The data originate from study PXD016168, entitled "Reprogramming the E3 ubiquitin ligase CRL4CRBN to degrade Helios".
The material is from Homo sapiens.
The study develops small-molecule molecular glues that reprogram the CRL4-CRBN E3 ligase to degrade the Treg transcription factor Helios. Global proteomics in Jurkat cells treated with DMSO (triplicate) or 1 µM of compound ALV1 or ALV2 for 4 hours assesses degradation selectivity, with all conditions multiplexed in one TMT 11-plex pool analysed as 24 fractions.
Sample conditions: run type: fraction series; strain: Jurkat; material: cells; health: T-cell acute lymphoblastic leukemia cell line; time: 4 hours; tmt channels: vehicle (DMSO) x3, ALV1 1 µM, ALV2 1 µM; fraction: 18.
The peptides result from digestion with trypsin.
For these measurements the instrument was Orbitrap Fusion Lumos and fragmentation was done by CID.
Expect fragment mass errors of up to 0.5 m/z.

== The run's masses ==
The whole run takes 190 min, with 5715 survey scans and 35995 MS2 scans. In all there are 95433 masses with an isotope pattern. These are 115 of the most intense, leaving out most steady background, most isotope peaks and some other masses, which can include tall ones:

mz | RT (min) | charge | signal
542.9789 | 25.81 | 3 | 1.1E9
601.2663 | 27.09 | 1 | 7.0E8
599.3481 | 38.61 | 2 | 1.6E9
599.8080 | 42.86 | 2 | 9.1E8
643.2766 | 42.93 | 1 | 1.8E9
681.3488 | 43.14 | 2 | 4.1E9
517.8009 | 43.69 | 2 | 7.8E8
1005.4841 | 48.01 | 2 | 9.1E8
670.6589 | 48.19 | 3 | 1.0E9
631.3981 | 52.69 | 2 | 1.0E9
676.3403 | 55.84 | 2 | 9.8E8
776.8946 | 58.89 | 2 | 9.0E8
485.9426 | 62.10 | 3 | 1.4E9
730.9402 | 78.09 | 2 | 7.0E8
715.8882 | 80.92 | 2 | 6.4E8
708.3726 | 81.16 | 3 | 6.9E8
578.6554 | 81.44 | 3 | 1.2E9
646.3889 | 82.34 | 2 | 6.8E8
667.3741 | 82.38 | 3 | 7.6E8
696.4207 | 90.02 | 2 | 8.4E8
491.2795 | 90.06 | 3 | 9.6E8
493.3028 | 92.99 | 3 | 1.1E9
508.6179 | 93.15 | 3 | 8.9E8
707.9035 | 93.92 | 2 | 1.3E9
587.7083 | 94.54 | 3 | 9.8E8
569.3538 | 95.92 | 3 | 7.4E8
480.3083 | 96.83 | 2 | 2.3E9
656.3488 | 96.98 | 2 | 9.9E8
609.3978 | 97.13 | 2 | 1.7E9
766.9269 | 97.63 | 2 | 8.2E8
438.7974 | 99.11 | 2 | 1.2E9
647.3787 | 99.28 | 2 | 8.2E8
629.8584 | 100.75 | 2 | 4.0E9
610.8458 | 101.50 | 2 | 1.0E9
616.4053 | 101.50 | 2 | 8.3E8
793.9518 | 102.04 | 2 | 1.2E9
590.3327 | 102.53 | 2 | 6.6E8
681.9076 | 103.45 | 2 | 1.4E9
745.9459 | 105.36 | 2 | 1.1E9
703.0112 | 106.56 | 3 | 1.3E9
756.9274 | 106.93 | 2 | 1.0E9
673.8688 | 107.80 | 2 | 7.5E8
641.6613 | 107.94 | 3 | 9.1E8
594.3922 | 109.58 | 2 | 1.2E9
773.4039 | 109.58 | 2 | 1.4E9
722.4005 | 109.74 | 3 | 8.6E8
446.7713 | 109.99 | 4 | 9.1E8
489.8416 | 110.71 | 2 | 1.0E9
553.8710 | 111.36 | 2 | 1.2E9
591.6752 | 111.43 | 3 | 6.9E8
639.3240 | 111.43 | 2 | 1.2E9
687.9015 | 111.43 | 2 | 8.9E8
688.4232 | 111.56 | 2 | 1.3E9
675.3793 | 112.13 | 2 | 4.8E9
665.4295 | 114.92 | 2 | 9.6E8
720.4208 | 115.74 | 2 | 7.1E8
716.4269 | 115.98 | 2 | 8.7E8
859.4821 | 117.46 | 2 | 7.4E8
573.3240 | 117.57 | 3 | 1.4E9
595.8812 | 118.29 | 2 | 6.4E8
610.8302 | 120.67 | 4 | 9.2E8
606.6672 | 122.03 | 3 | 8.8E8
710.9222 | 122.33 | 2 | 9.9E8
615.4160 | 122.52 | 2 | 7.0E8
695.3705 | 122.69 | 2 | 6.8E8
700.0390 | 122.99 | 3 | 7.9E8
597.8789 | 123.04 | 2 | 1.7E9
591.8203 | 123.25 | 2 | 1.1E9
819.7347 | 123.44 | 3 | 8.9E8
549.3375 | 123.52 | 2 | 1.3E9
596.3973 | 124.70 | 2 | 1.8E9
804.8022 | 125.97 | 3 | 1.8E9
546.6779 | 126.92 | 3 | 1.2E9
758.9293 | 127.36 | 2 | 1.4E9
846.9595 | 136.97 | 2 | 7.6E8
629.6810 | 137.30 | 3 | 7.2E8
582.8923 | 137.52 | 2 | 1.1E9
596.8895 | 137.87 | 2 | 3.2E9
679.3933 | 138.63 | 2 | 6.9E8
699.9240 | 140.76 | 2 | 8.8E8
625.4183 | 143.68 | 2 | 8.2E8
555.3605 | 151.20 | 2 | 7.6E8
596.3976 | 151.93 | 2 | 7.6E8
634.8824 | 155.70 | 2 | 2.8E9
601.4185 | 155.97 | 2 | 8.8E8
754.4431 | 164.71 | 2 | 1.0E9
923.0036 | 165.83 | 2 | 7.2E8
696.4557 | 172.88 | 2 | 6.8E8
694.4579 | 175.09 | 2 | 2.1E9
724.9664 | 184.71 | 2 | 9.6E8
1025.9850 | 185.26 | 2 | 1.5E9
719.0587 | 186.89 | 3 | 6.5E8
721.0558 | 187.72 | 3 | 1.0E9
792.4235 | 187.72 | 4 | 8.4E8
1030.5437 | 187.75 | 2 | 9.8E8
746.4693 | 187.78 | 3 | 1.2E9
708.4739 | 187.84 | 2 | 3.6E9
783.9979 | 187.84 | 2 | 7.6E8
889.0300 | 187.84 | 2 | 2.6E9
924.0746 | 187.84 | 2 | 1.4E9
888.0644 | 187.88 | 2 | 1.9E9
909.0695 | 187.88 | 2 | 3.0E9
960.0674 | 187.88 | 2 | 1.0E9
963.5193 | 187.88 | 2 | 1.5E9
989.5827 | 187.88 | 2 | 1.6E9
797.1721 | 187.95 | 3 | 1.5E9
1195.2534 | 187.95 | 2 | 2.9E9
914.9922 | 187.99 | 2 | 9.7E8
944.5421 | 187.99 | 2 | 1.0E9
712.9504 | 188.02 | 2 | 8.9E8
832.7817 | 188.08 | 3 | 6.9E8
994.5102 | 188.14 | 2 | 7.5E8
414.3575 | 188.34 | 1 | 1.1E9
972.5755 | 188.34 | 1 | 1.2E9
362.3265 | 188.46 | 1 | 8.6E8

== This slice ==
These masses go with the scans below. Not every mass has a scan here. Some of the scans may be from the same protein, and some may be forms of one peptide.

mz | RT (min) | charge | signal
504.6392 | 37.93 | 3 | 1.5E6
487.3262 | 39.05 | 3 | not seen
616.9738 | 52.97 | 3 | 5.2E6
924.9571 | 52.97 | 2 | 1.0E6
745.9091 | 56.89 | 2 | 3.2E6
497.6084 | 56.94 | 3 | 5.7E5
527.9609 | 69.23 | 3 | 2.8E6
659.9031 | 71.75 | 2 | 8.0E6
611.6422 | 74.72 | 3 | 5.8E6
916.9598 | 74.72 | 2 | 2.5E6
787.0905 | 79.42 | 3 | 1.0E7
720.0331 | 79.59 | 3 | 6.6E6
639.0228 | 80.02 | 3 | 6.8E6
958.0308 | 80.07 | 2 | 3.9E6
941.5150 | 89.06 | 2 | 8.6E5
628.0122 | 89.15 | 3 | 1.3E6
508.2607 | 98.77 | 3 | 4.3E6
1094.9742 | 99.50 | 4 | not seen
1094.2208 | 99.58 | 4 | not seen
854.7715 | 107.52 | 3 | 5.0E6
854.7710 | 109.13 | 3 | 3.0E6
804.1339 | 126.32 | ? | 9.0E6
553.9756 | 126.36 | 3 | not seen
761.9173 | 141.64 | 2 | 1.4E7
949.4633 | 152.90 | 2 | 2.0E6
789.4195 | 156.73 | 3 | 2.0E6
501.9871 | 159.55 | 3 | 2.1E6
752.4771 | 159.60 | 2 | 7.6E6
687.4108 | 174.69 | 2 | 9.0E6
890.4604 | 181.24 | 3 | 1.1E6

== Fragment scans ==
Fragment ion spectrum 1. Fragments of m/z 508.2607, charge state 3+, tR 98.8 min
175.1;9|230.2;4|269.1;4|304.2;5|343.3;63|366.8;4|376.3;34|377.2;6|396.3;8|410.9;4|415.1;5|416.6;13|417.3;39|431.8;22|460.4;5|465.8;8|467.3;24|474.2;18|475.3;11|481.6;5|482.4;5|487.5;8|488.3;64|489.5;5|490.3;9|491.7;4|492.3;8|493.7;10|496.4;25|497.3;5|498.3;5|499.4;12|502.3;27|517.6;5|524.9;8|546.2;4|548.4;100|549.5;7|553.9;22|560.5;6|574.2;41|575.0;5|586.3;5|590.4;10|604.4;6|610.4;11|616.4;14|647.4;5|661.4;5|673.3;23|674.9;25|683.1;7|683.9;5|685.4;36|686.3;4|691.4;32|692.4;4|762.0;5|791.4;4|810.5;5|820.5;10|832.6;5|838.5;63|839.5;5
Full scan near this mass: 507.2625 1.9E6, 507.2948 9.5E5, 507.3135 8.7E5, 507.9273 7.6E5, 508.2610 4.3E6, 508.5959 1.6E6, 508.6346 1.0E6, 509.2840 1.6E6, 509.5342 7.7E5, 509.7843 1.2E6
Possible peptides:
#1 [+229.1629]-WSTSFHMLER	99%
Protein: Zinc finger BED domain-containing protein 4 (ZBED4, O75132)
Ion assignments:
548.4	y4
488.3	b6++
343.3	y5++
838.5	b5
417.3	y3
685.4	y5
691.4	b4
674.9	b9++
553.9	b7++
416.6	y6++
610.4	b8++
820.5	b5-H2O
175.1	y1
549.5	y4 iso1
604.4	b3
460.4	y7++
304.2	y2
586.3	b3-H2O
839.5	b5 iso1
832.6	y6
686.3	y5 iso1
692.4	b4 iso1

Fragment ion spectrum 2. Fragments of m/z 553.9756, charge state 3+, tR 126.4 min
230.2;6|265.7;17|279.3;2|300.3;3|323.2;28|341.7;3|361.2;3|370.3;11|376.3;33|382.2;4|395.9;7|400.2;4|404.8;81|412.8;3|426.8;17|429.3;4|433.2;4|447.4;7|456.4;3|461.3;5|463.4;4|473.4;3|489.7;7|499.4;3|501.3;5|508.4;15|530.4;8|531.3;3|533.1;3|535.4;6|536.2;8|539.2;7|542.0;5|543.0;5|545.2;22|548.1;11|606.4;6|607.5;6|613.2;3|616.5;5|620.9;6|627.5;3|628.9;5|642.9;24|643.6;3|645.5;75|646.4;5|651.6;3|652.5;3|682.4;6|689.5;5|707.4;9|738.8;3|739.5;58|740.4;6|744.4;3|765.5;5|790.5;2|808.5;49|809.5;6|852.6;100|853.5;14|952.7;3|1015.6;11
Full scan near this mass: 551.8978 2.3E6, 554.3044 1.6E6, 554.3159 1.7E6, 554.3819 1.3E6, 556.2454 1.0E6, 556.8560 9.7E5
Possible peptides:
#1 [+229.1629]-AAYFGIYD[-18.0106]TAK[+229.1629]	45%
#2 [+229.1629]-AAYFGIYDT[-18.0106]AK[+229.1629]	45%
The site of the modification is ambiguous.
Protein: ADP/ATP translocase 2 (SLC25A5, P05141)
Ion assignments under the best match:
852.6	b6
404.8	y5++
645.5	y4
739.5	b5
808.5	y5
376.3	y1
323.2	y4++
642.9	b10++
426.8	b6++
508.4	b7++
853.5	b6 iso1
1015.6	b7
370.3	b5++
530.4	y3-H2O
447.4	y2
809.5	y5 iso1
682.4	b4
535.4	b3
740.4	b5 iso1
646.4	y4 iso1
461.3	y6++
429.3	y2-H2O
627.5	y4-H2O

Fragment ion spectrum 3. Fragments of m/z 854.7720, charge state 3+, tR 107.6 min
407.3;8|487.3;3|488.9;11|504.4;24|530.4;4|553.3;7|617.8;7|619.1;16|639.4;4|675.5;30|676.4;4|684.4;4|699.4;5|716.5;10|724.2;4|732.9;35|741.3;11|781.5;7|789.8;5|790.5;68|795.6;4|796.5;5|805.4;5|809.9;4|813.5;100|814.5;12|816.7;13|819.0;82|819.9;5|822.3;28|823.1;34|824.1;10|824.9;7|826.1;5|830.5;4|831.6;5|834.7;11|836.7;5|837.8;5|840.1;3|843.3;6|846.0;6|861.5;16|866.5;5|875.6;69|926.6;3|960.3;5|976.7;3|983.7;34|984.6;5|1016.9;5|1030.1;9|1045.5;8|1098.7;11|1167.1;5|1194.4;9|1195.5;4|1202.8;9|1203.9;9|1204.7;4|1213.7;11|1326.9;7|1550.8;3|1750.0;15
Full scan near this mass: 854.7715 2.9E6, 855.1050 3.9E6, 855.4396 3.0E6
Possible peptides:
#1 [+229.1629]-FK[+229.1629]IEEEDDDGIPPDSLER	99%
Protein: Zinc finger BED domain-containing protein 4 (ZBED4, O75132)
Ion assignments:
813.5	y7
819.0	b10++
875.6	b11++
790.5	b9++
732.9	b8++
983.7	y9
675.5	b7++
504.4	y4
1750.0	b11
814.5	y7 iso1
1213.7	y11
488.9	b4++
1098.7	y10
716.5	y6
1194.4	b17++
1030.1	b14++
407.3	y7++
781.5	b9-H2O++
699.4	y6-NH3
796.5	y7-NH3
866.5	b11-H2O++
984.6	y9 iso1
795.6	y7-H2O
926.6	y8
487.3	y4-NH3
976.7	b4

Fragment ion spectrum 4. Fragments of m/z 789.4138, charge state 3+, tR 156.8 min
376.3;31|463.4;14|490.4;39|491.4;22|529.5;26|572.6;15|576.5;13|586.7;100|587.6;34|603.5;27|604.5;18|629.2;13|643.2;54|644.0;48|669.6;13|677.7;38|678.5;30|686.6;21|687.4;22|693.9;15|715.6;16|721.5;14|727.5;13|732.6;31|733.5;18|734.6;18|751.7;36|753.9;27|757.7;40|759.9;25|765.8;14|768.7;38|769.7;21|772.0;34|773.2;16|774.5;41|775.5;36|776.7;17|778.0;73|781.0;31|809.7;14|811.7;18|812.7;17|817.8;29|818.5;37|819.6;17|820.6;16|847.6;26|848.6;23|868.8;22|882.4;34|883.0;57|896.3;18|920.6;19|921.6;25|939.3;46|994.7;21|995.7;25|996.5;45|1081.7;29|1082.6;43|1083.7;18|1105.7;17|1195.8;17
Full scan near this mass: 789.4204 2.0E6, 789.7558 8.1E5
Possible peptides:
#1 [+229.1629]-VDEFVTHN[+0.9840]LSFDEINK[+229.1629]	85%
#2 another sequence or form	15%
Protein: Alcohol dehydrogenase class-3 (ADH5, P11766)
Ion assignments:
586.7	b8++
643.2	b9++
939.3	b14++
774.5	y11++
490.4	y2
882.4	b13++
376.3	y1
732.6	y4
1081.7	y7
603.5	y3
847.6	y5
529.5	b7++
994.7	y6
920.6	b6
733.5	y4 iso1

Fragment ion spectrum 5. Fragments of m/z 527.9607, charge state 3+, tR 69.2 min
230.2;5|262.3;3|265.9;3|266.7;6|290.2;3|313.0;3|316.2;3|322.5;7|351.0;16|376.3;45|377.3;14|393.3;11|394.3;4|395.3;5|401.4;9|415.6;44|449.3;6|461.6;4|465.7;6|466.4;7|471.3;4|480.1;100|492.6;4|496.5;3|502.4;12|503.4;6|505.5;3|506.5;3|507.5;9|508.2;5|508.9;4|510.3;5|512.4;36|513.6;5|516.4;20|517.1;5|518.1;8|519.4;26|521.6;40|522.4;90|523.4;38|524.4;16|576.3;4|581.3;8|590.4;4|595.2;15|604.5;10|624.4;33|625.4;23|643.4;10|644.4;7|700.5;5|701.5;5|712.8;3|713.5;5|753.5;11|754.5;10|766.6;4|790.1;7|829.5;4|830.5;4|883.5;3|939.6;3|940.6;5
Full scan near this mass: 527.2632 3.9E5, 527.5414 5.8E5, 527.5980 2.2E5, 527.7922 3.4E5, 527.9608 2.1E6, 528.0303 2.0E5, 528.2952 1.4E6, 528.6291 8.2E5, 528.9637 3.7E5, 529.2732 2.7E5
Possible peptides:
#1 [+229.1629]-YHLGEETFK[+229.1629]	99%
Protein: Amyloid protein-binding protein 2 (APPBP2, Q92624)
Ion assignments:
480.1	b6++
522.4	precursor-H2O+++
376.3	y1
415.6	b5++
523.4	y2
512.4	b2-H2O
624.4	y3
351.0	b4++
524.4	y2 iso1
502.4	a2
393.3	b1
753.5	y4
643.4	b3
518.1	y7-H2O++
700.5	b4
394.3	b1 iso1
829.5	b5
939.6	y6

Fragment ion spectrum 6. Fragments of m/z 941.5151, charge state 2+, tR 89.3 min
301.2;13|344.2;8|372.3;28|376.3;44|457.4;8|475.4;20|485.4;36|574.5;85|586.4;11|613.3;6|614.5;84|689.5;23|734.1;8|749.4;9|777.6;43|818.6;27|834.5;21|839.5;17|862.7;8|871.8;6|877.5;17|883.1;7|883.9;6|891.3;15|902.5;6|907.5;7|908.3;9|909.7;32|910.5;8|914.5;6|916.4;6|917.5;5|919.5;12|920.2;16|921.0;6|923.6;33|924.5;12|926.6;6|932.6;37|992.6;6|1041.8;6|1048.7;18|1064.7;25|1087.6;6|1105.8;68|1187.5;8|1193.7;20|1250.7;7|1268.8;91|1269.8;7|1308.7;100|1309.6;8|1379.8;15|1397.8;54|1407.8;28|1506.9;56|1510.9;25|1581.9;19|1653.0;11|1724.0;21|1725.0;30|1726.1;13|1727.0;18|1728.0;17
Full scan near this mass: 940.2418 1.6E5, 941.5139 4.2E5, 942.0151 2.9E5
Possible peptides:
#1 [+229.1629]-AAIEYGTEEDVVK[+229.1629]	99%
Protein: Neurobeachin (NBEA, Q8NFP9)
Ion assignments:
1308.7	b10
1268.8	y9
574.5	y3
614.5	b4
1105.8	y8
1506.9	b12
1397.8	y10
376.3	y1
777.6	b5
932.6	precursor-H2O++
485.4	b3
372.3	b2
1407.8	b11
818.6	y5
1064.7	b8
1510.9	y11
689.5	y4
834.5	b6
1193.7	b9
475.4	y2
1581.9	y12
1048.7	y7
1379.8	y10-H2O or a11
301.2	b1
586.4	a4
344.2	a2
1309.6	b10 iso1
1269.8	y9 iso1
1250.7	y9-H2O
1087.6	y8-H2O

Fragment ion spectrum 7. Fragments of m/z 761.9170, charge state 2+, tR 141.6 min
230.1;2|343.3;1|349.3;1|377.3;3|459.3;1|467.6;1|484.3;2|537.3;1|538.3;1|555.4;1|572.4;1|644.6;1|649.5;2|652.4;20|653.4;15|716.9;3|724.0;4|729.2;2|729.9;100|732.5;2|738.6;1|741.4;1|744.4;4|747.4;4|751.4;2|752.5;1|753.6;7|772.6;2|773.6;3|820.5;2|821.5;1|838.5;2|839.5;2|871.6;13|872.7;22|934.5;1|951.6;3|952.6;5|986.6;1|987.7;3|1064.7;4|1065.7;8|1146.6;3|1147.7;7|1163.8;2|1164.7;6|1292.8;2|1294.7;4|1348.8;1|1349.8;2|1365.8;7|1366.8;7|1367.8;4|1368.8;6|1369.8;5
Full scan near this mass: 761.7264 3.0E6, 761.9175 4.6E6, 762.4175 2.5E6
Possible peptides:
#1 [+229.1629]-FC[+57.0215]DVSLLVQGR	99%
Protein: Zinc finger and BTB domain-containing protein 9 (ZBTB9, Q96C00)
Ion assignments:
652.4	b3
871.6	y8
1064.7	b7
951.6	b6
377.3	b1
1146.6	y10
838.5	b5
1163.8	b8
820.5	b5-H2O
459.3	y4
1348.8	b10

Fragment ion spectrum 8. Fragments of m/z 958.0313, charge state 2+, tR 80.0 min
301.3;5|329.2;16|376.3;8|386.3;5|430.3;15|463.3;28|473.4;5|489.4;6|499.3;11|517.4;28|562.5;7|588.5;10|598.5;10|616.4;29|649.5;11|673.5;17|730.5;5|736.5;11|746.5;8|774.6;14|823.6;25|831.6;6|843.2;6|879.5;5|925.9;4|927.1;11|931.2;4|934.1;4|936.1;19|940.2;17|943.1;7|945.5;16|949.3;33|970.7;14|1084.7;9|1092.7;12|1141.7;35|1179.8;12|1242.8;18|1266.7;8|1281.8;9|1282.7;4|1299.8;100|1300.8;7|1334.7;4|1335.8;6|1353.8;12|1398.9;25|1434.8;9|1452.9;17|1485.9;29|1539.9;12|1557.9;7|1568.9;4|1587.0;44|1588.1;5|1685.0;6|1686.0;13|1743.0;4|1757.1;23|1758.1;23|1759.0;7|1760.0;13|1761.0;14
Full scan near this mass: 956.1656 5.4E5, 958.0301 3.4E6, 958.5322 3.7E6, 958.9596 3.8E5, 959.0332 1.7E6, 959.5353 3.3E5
Possible peptides:
#1 [+229.1629]-VTSVGTGNFSSSVSK[+229.1629]	99%
Protein: Ligand-dependent nuclear receptor-interacting factor 1 (LRIF1, Q5T3J3)
Ion assignments:
1299.8	y11
1587.0	y14
1141.7	y9
949.3	precursor-H2O++
1485.9	y13
616.4	b4
517.4	b3
463.3	y2
823.6	y6
1398.9	y12
1242.8	y10
673.5	b5
1452.9	b13
329.2	b1
945.5	b8
430.3	b2
970.7	y7
774.6	b6
1092.7	b9
1539.9	b14
1353.8	b12
1179.8	b10
736.5	y5
649.5	y4
499.3	b3-H2O
598.5	b4-H2O
588.5	a4
1281.8	y11-H2O
1084.7	y8
1434.8	b13-H2O
376.3	y1
1266.7	b11
746.5	a6
562.5	y3
1300.8	y11 iso1
489.4	a3
831.6	b7
1335.8	b12-H2O
1588.1	y14 iso1
301.3	a1
1568.9	y14-H2O

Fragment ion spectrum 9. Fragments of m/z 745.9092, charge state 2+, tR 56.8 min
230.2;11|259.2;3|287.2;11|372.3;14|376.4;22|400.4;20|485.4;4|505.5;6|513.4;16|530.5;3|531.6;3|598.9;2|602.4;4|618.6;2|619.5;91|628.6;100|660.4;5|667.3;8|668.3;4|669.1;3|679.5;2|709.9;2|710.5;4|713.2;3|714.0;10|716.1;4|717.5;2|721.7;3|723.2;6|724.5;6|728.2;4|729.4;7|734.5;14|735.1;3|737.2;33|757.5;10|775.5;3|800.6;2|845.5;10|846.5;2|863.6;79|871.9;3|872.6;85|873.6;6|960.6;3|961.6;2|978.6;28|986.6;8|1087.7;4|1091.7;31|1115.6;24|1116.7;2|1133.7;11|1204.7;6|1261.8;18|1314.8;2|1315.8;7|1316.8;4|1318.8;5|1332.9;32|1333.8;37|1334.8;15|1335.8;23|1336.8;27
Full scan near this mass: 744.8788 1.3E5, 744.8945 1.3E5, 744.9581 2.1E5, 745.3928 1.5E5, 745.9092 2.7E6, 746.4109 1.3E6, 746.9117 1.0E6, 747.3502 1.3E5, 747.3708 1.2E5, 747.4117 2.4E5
Possible peptides:
#1 [+229.1629]-GILDEDNEK[+229.1629]	99%
Protein: BLOC-2 complex member HPS5 (HPS5, Q9UPZ3)
Ion assignments:
628.6	b4
619.5	y3
872.6	b6
863.6	y5
737.2	precursor-H2O++
1091.7	y7
978.6	y6
1115.6	b8
376.4	y1
400.4	b2
513.4	b3
734.5	y4
372.3	a2
287.2	b1
845.5	y5-H2O
757.5	b5
986.6	b7
505.5	y2
1204.7	y8
873.6	b6 iso1
602.4	y3-NH3
1087.7	a8
485.4	a3
960.6	y6-H2O
259.2	a1
717.5	y4-NH3
1116.7	b8 iso1

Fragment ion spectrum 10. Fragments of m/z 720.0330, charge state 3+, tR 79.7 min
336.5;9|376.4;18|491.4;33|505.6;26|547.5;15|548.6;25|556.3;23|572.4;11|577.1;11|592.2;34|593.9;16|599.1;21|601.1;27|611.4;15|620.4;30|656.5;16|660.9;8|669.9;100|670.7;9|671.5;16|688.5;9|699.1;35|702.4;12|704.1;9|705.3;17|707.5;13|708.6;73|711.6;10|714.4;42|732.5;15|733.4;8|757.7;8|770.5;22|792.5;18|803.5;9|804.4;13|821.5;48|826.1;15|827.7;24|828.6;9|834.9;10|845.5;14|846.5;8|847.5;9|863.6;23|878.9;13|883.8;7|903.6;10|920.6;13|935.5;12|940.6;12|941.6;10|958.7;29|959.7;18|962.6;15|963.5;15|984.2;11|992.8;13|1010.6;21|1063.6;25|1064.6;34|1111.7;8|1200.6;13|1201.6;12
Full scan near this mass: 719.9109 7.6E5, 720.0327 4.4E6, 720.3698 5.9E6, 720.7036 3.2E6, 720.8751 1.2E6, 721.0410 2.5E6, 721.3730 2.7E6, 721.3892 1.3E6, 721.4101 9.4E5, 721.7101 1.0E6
Possible peptides:
#1 [+229.1629]-DNLVSSIHTDDSLEVER	99%
Protein: Zinc finger MYM-type protein 4 (ZMYM4, Q5VZL5)
Ion assignments:
958.7	b7
601.1	y10++
548.6	b8++
1063.6	y9
599.1	b9++
959.7	b7 iso1
671.5	b4
656.5	b10++
732.5	y6
962.6	y8
845.5	b6
1200.6	y10
992.8	b16++
940.6	b7-H2O
1201.6	y10 iso1
572.4	b3
847.5	y7
757.7	b12++
846.5	b6 iso1
733.4	y6 iso1

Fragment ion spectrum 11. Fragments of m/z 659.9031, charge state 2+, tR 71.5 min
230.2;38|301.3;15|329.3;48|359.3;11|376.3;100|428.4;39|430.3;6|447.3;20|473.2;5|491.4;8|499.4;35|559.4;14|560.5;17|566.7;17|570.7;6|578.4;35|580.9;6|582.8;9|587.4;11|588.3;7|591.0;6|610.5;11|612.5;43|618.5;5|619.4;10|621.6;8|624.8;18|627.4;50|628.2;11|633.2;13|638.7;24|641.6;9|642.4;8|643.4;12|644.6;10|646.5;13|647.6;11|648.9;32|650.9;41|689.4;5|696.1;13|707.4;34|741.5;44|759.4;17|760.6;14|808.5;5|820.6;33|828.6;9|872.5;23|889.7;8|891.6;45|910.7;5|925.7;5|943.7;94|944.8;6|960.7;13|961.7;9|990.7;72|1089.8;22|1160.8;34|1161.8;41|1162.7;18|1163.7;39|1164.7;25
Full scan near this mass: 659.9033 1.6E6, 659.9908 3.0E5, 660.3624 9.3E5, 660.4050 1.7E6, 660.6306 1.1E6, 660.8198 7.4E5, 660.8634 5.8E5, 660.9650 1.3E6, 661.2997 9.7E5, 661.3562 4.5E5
Possible peptides:
#1 [+229.1629]-VVALESDK[+229.1629]	99%
Protein: Dimethyladenosine transferase 2, mitochondrial (TFB2M, Q9H5Q4)
Ion assignments:
376.3	y1
943.7	b7
990.7	y7
329.3	b1
891.6	y6
741.5	b5
612.5	b4
650.9	precursor-H2O++
428.4	b2
499.4	b3
578.4	y3
707.4	y4
820.6	y5
301.3	a1
359.3	y1-NH3
828.6	b6
491.4	y2
944.8	b7 iso1
925.7	b7-H2O
689.4	y4-H2O

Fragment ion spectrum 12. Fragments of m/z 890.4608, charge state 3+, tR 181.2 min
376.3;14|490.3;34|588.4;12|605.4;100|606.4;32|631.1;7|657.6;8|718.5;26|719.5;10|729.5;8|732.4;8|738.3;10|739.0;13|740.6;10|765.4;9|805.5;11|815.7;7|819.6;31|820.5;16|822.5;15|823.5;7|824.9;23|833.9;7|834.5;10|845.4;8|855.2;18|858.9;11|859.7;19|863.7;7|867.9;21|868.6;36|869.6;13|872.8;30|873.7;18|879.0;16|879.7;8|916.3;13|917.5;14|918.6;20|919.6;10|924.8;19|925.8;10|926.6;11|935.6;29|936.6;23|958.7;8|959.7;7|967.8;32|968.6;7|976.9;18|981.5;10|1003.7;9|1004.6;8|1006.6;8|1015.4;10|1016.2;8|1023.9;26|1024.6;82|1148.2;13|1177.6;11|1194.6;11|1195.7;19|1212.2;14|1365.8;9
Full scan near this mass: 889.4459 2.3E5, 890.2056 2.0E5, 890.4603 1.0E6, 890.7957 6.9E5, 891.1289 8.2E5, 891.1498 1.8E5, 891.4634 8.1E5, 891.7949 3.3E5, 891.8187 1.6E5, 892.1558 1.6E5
Possible peptides:
#1 TQMNSFLLSTASQQEIATLDNK[+229.1629]	99%
Protein: SWI/SNF-related matrix-associated actin-dependent regulator of chromatin subfamily D member 1 (SMARCD1, Q96GM5)
Ion assignments:
605.4	y3
490.3	y2
606.4	y3 iso1
967.8	b18-H2O++
819.6	y5
935.6	b8
718.5	y4
824.9	b15-H2O++ or y13++
918.6	b8-NH3
924.8	y15++
820.5	y5 iso1
822.5	b7
376.3	y1
588.4	y3-NH3
1194.6	b11
919.6	b8-NH3 iso1
719.5	y4 iso1
738.3	y11++
1003.7	y7
729.5	y11-H2O++
823.5	b7 iso1
815.7	y13-H2O++
631.1	y9++
833.9	b15++

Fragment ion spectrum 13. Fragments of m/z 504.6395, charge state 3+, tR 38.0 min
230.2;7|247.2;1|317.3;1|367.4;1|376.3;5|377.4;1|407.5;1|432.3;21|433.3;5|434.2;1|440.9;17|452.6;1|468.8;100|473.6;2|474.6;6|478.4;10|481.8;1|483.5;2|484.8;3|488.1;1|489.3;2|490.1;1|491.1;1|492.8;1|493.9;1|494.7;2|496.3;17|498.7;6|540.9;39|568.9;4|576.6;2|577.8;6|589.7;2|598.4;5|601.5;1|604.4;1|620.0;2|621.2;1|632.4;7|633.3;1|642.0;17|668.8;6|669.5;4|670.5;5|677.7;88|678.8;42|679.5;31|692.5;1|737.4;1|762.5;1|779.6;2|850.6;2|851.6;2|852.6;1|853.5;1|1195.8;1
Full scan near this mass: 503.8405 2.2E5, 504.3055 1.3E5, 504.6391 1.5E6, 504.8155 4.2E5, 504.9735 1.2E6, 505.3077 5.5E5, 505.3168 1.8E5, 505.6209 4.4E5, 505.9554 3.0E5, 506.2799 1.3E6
Possible peptides:
#1 [+229.1629]-SDAEFK[+229.1629]K[+229.1629]	99%
Protein: Ligand-dependent nuclear receptor-interacting factor 1 (LRIF1, Q5T3J3)
Ion assignments:
540.9	y5++
432.3	b2
496.3	y4-H2O++
440.9	y3++
632.4	b4
498.7	precursor-H2O+++
376.3	y1
598.4	y6++
433.3	b2 iso1
568.9	b6++
633.3	b4 iso1
377.4	y1 iso1

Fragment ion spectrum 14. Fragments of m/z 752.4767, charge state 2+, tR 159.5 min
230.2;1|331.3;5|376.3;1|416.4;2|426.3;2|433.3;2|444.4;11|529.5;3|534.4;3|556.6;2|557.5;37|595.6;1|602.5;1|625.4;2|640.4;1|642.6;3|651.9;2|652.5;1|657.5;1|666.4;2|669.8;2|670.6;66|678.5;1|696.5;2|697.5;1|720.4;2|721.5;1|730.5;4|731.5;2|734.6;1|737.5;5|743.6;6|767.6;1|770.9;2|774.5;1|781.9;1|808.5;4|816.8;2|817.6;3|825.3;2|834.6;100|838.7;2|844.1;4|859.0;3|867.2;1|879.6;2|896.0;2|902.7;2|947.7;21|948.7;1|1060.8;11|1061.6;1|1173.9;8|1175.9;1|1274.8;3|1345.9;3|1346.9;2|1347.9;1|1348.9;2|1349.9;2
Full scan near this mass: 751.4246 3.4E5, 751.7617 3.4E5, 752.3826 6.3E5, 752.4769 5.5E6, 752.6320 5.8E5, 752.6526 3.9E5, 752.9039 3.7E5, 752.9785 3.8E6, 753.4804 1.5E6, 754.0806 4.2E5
Possible peptides:
#1 [+229.1629]-TLLLPPPTLGPR	99%
Protein: Ras and Rab interactor-like protein (RINL, Q6ZS11)
Ion assignments:
834.6	y8
670.6	b4
557.5	b3
947.7	y9
1060.8	y10
444.4	b2
1173.9	y11
743.6	precursor-H2O++
331.3	b1
737.5	y7
642.6	a4
817.6	y8-NH3
529.5	a3
1175.9	b9
948.7	y9 iso1
1061.6	y10 iso1

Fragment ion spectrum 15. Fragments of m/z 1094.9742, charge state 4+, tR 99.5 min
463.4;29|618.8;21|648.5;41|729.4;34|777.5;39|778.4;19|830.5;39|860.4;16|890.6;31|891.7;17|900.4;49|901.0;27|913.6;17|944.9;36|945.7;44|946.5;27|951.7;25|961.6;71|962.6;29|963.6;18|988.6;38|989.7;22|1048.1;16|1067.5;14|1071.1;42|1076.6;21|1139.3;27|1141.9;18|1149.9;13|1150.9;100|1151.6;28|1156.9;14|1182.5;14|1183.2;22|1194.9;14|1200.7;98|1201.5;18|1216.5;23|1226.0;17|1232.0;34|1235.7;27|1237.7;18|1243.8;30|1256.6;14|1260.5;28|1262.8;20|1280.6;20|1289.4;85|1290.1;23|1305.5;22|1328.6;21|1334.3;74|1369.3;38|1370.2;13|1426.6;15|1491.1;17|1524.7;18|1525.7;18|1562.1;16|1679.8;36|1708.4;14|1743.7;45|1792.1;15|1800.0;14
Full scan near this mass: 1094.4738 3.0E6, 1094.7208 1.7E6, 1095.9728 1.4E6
Possible peptides:
#1 [+229.1629]-SANNLTMNC[+57.0215]C[+57.0215]ENC[+57.0215]GGYC[+57.0215]YSGSGQC[+57.0215]HMLQIEGQSK[+229.1629] with an M+3 precursor	60%
#2 [+229.1629]-SANNLTMN[+0.9840]C[+57.0215]C[+57.0215]ENC[+57.0215]GGYC[+57.0215]YSGSGQC[+57.0215]HMLQIEGQSK[+229.1629] with an M+2 precursor	20%
#3 [+229.1629]-SANNLTMNC[+57.0215]C[+57.0215]EN[+0.9840]C[+57.0215]GGYC[+57.0215]YSGSGQC[+57.0215]HMLQIEGQSK[+229.1629] with an M+2 precursor	5%
#4 another sequence or form	15%
A deamidated peptide is hard to tell from a heavier isotope of the unmodified one.
Protein: Zinc finger MYM-type protein 4 (ZMYM4, Q5VZL5)
Ion assignments under the best match:
961.6	b7
648.5	y4
830.5	b6
777.5	y5
988.6	y16++
1232.0	y19++
729.4	b5
890.6	y6
1243.8	b19++
463.4	y2
962.6	b7 iso1
1260.5	y20++
1235.7	b9
1262.8	y9
778.4	y5 iso1
1524.7	b11
1525.7	b11 iso1
891.7	y6 iso1
1182.5	y28+++

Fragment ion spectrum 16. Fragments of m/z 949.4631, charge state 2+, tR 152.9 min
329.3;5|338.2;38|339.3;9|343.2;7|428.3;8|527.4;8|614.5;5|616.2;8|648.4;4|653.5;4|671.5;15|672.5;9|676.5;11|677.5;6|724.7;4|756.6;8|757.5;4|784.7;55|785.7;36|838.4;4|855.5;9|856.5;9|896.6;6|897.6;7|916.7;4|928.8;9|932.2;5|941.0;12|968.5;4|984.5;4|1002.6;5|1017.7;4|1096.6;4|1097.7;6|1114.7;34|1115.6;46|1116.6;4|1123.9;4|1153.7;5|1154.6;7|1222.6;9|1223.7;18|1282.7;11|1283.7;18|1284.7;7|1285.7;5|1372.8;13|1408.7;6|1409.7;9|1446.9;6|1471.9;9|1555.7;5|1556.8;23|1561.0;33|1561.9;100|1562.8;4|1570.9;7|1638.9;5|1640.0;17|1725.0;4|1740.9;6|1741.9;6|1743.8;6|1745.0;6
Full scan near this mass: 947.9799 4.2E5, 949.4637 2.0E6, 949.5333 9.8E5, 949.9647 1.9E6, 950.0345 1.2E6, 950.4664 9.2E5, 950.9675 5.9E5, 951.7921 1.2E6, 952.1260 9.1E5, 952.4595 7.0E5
Possible peptides:
#1 [+229.1629]-LFGEGYSGLEYDYR	99%
Protein: Amyloid protein-binding protein 2 (APPBP2, Q92624)
Ion assignments:
338.2	y2
1282.7	b10
676.5	b4 or y11++
1222.6	y10
616.2	y4
343.2	b1
1408.7	y12
896.6	b6
1153.7	b9
1002.6	y8
1555.7	y13
984.5	y8-H2O
648.4	a4

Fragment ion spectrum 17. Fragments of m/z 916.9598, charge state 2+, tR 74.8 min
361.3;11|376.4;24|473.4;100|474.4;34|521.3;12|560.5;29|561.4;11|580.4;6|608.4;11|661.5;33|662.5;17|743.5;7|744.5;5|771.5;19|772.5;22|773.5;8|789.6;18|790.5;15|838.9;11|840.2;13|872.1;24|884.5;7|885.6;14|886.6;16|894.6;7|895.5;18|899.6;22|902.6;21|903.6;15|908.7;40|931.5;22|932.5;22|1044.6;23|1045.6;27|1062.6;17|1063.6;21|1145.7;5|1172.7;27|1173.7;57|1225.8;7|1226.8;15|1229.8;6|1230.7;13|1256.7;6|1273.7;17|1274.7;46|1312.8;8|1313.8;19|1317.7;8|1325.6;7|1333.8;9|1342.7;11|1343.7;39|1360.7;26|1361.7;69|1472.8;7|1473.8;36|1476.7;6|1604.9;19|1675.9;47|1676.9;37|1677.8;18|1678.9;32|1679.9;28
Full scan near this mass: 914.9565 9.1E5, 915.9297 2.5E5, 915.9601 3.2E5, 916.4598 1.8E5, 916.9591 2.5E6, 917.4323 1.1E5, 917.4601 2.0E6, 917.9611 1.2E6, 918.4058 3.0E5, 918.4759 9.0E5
Possible peptides:
#1 [+229.1629]-MC[+57.0215]SYC[+57.0215]LQTSPK[+229.1629]	99%
Protein: Zinc finger MYM-type protein 4 (ZMYM4, Q5VZL5)
Ion assignments:
473.4	y2
1343.7	b9-NH3
474.4	y2 iso1
661.5	y4
560.5	y3
1172.7	b7
1045.6	y7-NH3
1360.7	b9
376.4	y1
1044.6	b6
931.5	b5
772.5	y5-NH3
902.6	y6
771.5	b4
789.6	y5
1062.6	y7
662.5	y4 iso1
1273.7	b8
903.6	y6 iso1
885.6	y6-NH3
521.3	b2
1342.7	b9-H2O
608.4	b3
561.4	y3 iso1
361.3	b1
773.5	y5-NH3 iso1
1312.8	y9
743.5	a4
1225.8	y8
1472.8	y10
1256.7	b8-NH3
580.4	a3

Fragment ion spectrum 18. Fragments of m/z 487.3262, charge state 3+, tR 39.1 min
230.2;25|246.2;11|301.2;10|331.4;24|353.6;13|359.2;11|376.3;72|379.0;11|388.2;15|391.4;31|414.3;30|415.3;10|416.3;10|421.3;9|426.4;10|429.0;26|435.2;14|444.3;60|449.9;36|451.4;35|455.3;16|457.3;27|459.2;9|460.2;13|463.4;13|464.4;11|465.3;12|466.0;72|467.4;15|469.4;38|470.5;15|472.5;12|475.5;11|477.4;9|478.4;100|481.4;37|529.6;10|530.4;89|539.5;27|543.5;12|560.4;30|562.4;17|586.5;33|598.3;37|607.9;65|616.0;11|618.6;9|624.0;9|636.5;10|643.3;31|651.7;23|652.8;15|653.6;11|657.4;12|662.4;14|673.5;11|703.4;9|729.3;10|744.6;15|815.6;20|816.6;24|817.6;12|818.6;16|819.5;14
Possible peptides: unassigned

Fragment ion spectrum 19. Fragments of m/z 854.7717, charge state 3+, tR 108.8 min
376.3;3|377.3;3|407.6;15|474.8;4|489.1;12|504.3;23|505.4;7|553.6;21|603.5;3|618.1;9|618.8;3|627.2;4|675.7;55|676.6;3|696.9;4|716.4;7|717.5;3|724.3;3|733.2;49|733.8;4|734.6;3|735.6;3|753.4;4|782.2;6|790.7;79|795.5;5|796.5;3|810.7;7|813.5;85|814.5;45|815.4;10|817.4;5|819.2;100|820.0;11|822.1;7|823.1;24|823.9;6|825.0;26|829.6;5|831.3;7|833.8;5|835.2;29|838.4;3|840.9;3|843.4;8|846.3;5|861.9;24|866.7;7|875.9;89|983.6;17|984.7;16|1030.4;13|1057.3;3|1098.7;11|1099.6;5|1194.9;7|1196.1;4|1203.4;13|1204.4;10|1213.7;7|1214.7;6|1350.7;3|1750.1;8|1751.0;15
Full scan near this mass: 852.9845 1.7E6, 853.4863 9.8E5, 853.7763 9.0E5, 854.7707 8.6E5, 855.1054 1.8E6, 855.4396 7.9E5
The same precursor as scan 3. The peaks in common include scan 3's b14++, y4, y6, y7, y7++, y9, y10 and y11.
Possible peptides:
#1 [+229.1629]-FK[+229.1629]IEEEDDDGIPPDSLER	99%
Protein: Zinc finger BED domain-containing protein 4 (ZBED4, O75132)
Ion assignments:
819.2	b10++
875.9	b11++
813.5	y7
790.7	b9++
675.7	b7++
733.2	b8++
814.5	y7 iso1
504.3	y4
553.6	b5++
983.6	y9
407.6	y7++
1030.4	b14++
489.1	b4++
1098.7	y10
618.1	b6++
1750.1	b11
716.4	y6
505.4	y4 iso1
866.7	b11-H2O++
1213.7	y11
1194.9	b17++
1214.7	y11 iso1
795.5	y7-H2O
829.6	b3-H2O
1099.6	y10 iso1
377.3	b1

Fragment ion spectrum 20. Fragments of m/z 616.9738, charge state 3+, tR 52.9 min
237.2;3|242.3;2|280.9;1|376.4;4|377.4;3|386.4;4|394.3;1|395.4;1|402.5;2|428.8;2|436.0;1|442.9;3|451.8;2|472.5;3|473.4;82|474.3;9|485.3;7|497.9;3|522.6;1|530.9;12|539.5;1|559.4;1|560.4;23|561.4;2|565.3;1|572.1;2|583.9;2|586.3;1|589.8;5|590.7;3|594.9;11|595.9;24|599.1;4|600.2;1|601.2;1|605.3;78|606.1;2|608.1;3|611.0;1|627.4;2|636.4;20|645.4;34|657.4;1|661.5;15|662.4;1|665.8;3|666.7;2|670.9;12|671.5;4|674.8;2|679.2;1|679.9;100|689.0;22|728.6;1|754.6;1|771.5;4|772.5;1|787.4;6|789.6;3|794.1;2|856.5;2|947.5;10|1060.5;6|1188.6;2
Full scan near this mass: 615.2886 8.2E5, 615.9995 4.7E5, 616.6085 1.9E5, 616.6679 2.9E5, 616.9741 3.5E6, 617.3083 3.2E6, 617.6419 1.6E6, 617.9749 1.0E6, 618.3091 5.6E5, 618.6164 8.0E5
Relative to scan 17, this peptide measures about 15.99 Da heavier. Shared peaks include that scan's y1, y2, y3, y4 and y5. Shifted by that mass: scan 17's b4 to 787.4, b5 to 947.5, b6 to 1060.5, b7 to 1188.6.
Possible peptides:
#1 [+229.1629]-M[+15.9949]C[+57.0215]SYC[+57.0215]LQTSPK[+229.1629]	99%
Protein: Zinc finger MYM-type protein 4 (ZMYM4, Q5VZL5)
Ion assignments:
679.9	b9-H2O++
473.4	y2
645.4	b8++
560.4	y3
689.0	b9++
636.4	b8-H2O++
661.5	y4
530.9	b6++
594.9	b7++
947.5	b5
1060.5	b6
787.4	b4
386.4	y5-H2O++
376.4	y1
771.5	y5-H2O
442.9	y6-H2O++
789.6	y5
237.2	y2++
1188.6	b7
561.4	y3 iso1
662.4	y4 iso1
772.5	y5-H2O iso1

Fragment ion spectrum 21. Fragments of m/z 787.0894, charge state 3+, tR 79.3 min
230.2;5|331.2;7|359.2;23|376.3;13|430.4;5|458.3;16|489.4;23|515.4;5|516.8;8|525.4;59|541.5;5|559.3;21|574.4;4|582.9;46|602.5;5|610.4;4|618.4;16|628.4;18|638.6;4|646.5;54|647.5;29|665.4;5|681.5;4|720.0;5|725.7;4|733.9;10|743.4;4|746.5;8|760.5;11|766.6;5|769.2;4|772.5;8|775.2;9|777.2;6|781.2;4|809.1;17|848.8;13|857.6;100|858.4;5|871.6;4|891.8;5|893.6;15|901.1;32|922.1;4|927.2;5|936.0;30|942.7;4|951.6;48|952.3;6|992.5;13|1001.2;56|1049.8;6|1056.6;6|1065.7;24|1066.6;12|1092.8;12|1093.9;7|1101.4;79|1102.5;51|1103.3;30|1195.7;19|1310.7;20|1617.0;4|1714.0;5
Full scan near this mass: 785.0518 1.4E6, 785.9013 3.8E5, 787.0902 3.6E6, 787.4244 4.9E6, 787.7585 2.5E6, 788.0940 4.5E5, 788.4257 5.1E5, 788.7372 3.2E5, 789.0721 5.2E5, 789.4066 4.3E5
Possible peptides:
#1 [+229.1629]-EVTSPPPEEDRFQELK[+229.1629]	99%
Protein: BLOC-2 complex member HPS5 (HPS5, Q9UPZ3)
Ion assignments:
857.6	y12++
1001.2	y15++
646.5	b4
951.6	y14++
582.9	y7++
901.1	y13++
936.0	b14++
359.2	b1
489.4	y2
559.3	b3
1310.7	b10
1195.7	b9
628.4	b4-H2O
809.1	y11++
618.4	y3
458.3	b2
893.6	y5
376.3	y1
848.8	y12-H2O++ or y12-NH3++
760.5	y10++
733.9	b11++
746.5	y4
331.2	a1
1049.8	y6
1714.0	y12
541.5	b3-H2O
430.4	a2
927.2	b14-H2O++
942.7	y14-H2O++
743.4	b5
638.6	y8-H2O++
871.6	b13++
1617.0	y11
781.2	precursor-H2O+++

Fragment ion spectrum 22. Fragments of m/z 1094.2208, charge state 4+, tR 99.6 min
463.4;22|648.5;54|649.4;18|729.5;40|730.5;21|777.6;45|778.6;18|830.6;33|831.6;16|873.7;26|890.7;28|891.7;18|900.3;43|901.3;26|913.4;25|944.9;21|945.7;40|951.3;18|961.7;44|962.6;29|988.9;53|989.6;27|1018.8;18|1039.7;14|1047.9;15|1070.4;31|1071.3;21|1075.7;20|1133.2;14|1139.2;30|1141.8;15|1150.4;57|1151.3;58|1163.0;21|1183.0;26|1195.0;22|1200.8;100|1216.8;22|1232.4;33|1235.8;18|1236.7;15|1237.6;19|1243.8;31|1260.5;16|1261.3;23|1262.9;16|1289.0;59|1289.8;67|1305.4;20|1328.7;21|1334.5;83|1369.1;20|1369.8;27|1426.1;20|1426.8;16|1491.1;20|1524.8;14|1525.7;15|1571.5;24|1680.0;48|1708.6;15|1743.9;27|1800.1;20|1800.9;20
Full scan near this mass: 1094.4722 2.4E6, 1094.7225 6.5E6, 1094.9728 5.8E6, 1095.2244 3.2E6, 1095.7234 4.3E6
Possible peptides:
#1 [+229.1629]-SANNLTMNC[+57.0215]C[+57.0215]ENC[+57.0215]GGYC[+57.0215]YSGSGQC[+57.0215]HMLQIEGQSK[+229.1629]	99%
Protein: Zinc finger MYM-type protein 4 (ZMYM4, Q5VZL5)
Ion assignments:
1289.0	y21++
1150.4	y18++
648.5	y4
988.9	y16++
777.6	y5
961.7	b7
729.5	b5
830.6	b6
1070.4	y17++
1243.8	b19++
962.6	b7 iso1
890.7	y6
463.4	y2
730.5	b5 iso1
1075.7	b8
1369.1	y22++
1018.8	y7
649.4	y4 iso1
778.6	y5 iso1
891.7	y6 iso1
1235.8	b9
1262.9	y9
1260.5	y20++
831.6	b6 iso1
1525.7	b11 iso1
1236.7	b9 iso1
1524.8	b11

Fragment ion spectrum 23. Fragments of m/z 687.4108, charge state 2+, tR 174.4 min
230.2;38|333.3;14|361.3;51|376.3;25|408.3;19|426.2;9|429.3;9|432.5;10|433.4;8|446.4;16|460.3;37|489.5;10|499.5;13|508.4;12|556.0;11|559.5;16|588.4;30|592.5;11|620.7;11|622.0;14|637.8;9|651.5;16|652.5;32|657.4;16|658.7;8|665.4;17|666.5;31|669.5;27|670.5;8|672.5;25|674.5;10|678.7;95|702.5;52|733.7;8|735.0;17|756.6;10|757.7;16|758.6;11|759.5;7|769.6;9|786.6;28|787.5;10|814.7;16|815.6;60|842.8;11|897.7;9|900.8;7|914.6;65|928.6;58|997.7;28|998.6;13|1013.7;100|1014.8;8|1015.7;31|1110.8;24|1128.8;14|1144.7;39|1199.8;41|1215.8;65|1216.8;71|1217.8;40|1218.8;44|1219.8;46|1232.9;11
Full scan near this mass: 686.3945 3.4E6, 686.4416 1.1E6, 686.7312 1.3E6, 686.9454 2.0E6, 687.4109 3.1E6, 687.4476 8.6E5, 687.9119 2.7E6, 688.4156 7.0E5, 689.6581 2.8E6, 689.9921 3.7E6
Possible peptides:
#1 [+229.1629]-MVQNLLSLAR	99%
Protein: Zinc finger BED domain-containing protein 4 (ZBED4, O75132)
Ion assignments:
1013.7	y9
678.7	precursor-H2O++
914.6	y8
815.6	b5
928.6	b6
702.5	b4
361.3	b1
1199.8	b9
460.3	b2
1015.7	b7
588.4	b3
786.6	y7
997.7	b7-H2O
672.5	y6
1110.8	b8-H2O
446.4	y4
559.5	y5
1128.8	b8
333.3	a1
998.6	b7-H2O iso1
787.5	y7 iso1
674.5	a4
432.5	a2
769.6	y7-NH3
429.3	y4-NH3
1014.8	y9 iso1
900.8	a6

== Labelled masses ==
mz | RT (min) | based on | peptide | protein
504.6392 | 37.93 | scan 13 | [+229.1629]-SDAEFK[+229.1629]K[+229.1629] | LRIF1
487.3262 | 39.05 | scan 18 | unlabelled | -
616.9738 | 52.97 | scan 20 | [+229.1629]-M[+15.9949]C[+57.0215]SYC[+57.0215]LQTSPK[+229.1629] | ZMYM4
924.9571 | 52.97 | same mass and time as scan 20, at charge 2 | [+229.1629]-M[+15.9949]C[+57.0215]SYC[+57.0215]LQTSPK[+229.1629] | ZMYM4
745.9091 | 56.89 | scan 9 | [+229.1629]-GILDEDNEK[+229.1629] | HPS5
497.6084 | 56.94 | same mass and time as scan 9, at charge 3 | [+229.1629]-GILDEDNEK[+229.1629] | HPS5
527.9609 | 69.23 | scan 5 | [+229.1629]-YHLGEETFK[+229.1629] | APPBP2
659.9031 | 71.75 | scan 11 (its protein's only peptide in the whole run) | [+229.1629]-VVALESDK[+229.1629] | TFB2M (rests on one peptide)
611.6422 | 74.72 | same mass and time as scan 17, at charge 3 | [+229.1629]-MC[+57.0215]SYC[+57.0215]LQTSPK[+229.1629] | ZMYM4
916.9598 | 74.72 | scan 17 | [+229.1629]-MC[+57.0215]SYC[+57.0215]LQTSPK[+229.1629] | ZMYM4
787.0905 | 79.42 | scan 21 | [+229.1629]-EVTSPPPEEDRFQELK[+229.1629] | HPS5
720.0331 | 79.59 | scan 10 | [+229.1629]-DNLVSSIHTDDSLEVER | ZMYM4
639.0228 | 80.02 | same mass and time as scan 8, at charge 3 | [+229.1629]-VTSVGTGNFSSSVSK[+229.1629] | LRIF1
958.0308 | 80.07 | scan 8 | [+229.1629]-VTSVGTGNFSSSVSK[+229.1629] | LRIF1
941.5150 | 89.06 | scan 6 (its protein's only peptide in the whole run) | [+229.1629]-AAIEYGTEEDVVK[+229.1629] | NBEA (rests on one peptide)
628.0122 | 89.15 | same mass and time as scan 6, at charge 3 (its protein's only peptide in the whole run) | [+229.1629]-AAIEYGTEEDVVK[+229.1629] | NBEA (rests on one peptide)
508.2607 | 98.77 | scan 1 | [+229.1629]-WSTSFHMLER | ZBED4
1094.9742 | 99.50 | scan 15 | [+229.1629]-SANNLTMNC[+57.0215]C[+57.0215]ENC[+57.0215]GGYC[+57.0215]YSGSGQC[+57.0215]HMLQIEGQSK[+229.1629] with an M+3 precursor (uncertain) | ZMYM4
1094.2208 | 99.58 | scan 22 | [+229.1629]-SANNLTMNC[+57.0215]C[+57.0215]ENC[+57.0215]GGYC[+57.0215]YSGSGQC[+57.0215]HMLQIEGQSK[+229.1629] | ZMYM4
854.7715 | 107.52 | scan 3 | [+229.1629]-FK[+229.1629]IEEEDDDGIPPDSLER | ZBED4
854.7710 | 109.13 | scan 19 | [+229.1629]-FK[+229.1629]IEEEDDDGIPPDSLER | ZBED4
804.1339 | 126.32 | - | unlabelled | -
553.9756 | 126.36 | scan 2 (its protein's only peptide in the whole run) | [+229.1629]-AAYFGIYD[-18.0106]TAK[+229.1629] (site uncertain) | SLC25A5 (rests on one peptide)
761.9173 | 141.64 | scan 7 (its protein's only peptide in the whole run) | [+229.1629]-FC[+57.0215]DVSLLVQGR | ZBTB9 (rests on one peptide)
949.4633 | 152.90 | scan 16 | [+229.1629]-LFGEGYSGLEYDYR | APPBP2
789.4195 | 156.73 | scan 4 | [+229.1629]-VDEFVTHN[+0.9840]LSFDEINK[+229.1629] | ADH5
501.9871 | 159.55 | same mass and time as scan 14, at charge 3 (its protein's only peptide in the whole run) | [+229.1629]-TLLLPPPTLGPR | RINL (rests on one peptide)
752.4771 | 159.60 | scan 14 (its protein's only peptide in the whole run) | [+229.1629]-TLLLPPPTLGPR | RINL (rests on one peptide)
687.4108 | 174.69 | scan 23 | [+229.1629]-MVQNLLSLAR | ZBED4
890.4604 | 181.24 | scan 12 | TQMNSFLLSTASQQEIATLDNK[+229.1629] | SMARCD1

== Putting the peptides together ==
- Scans 1, 3, 19 and 23: 3 peptides of Zinc finger BED domain-containing protein 4 (ZBED4, O75132). These scans cover residues 22-39, 845-854 and 892-901 of its 1171 residues.
- Scans 5 and 16: 2 peptides of Amyloid protein-binding protein 2 (APPBP2, Q92624). These scans cover residues 179-187 and 505-518 of its 585 residues.
- Scans 8 and 13: 2 peptides of Ligand-dependent nuclear receptor-interacting factor 1 (LRIF1, Q5T3J3). These scans cover residues 120-134 and 566-572 of its 769 residues.
- Scans 9 and 21: 2 peptides of BLOC-2 complex member HPS5 (HPS5, Q9UPZ3). These scans cover residues 599-614 and 682-690 of its 1129 residues.
- Scans 10, 15, 17, 20 and 22: 3 peptides of Zinc finger MYM-type protein 4 (ZMYM4, Q5VZL5). These scans cover residues 99-115, 477-510 and 774-784 of its 1548 residues.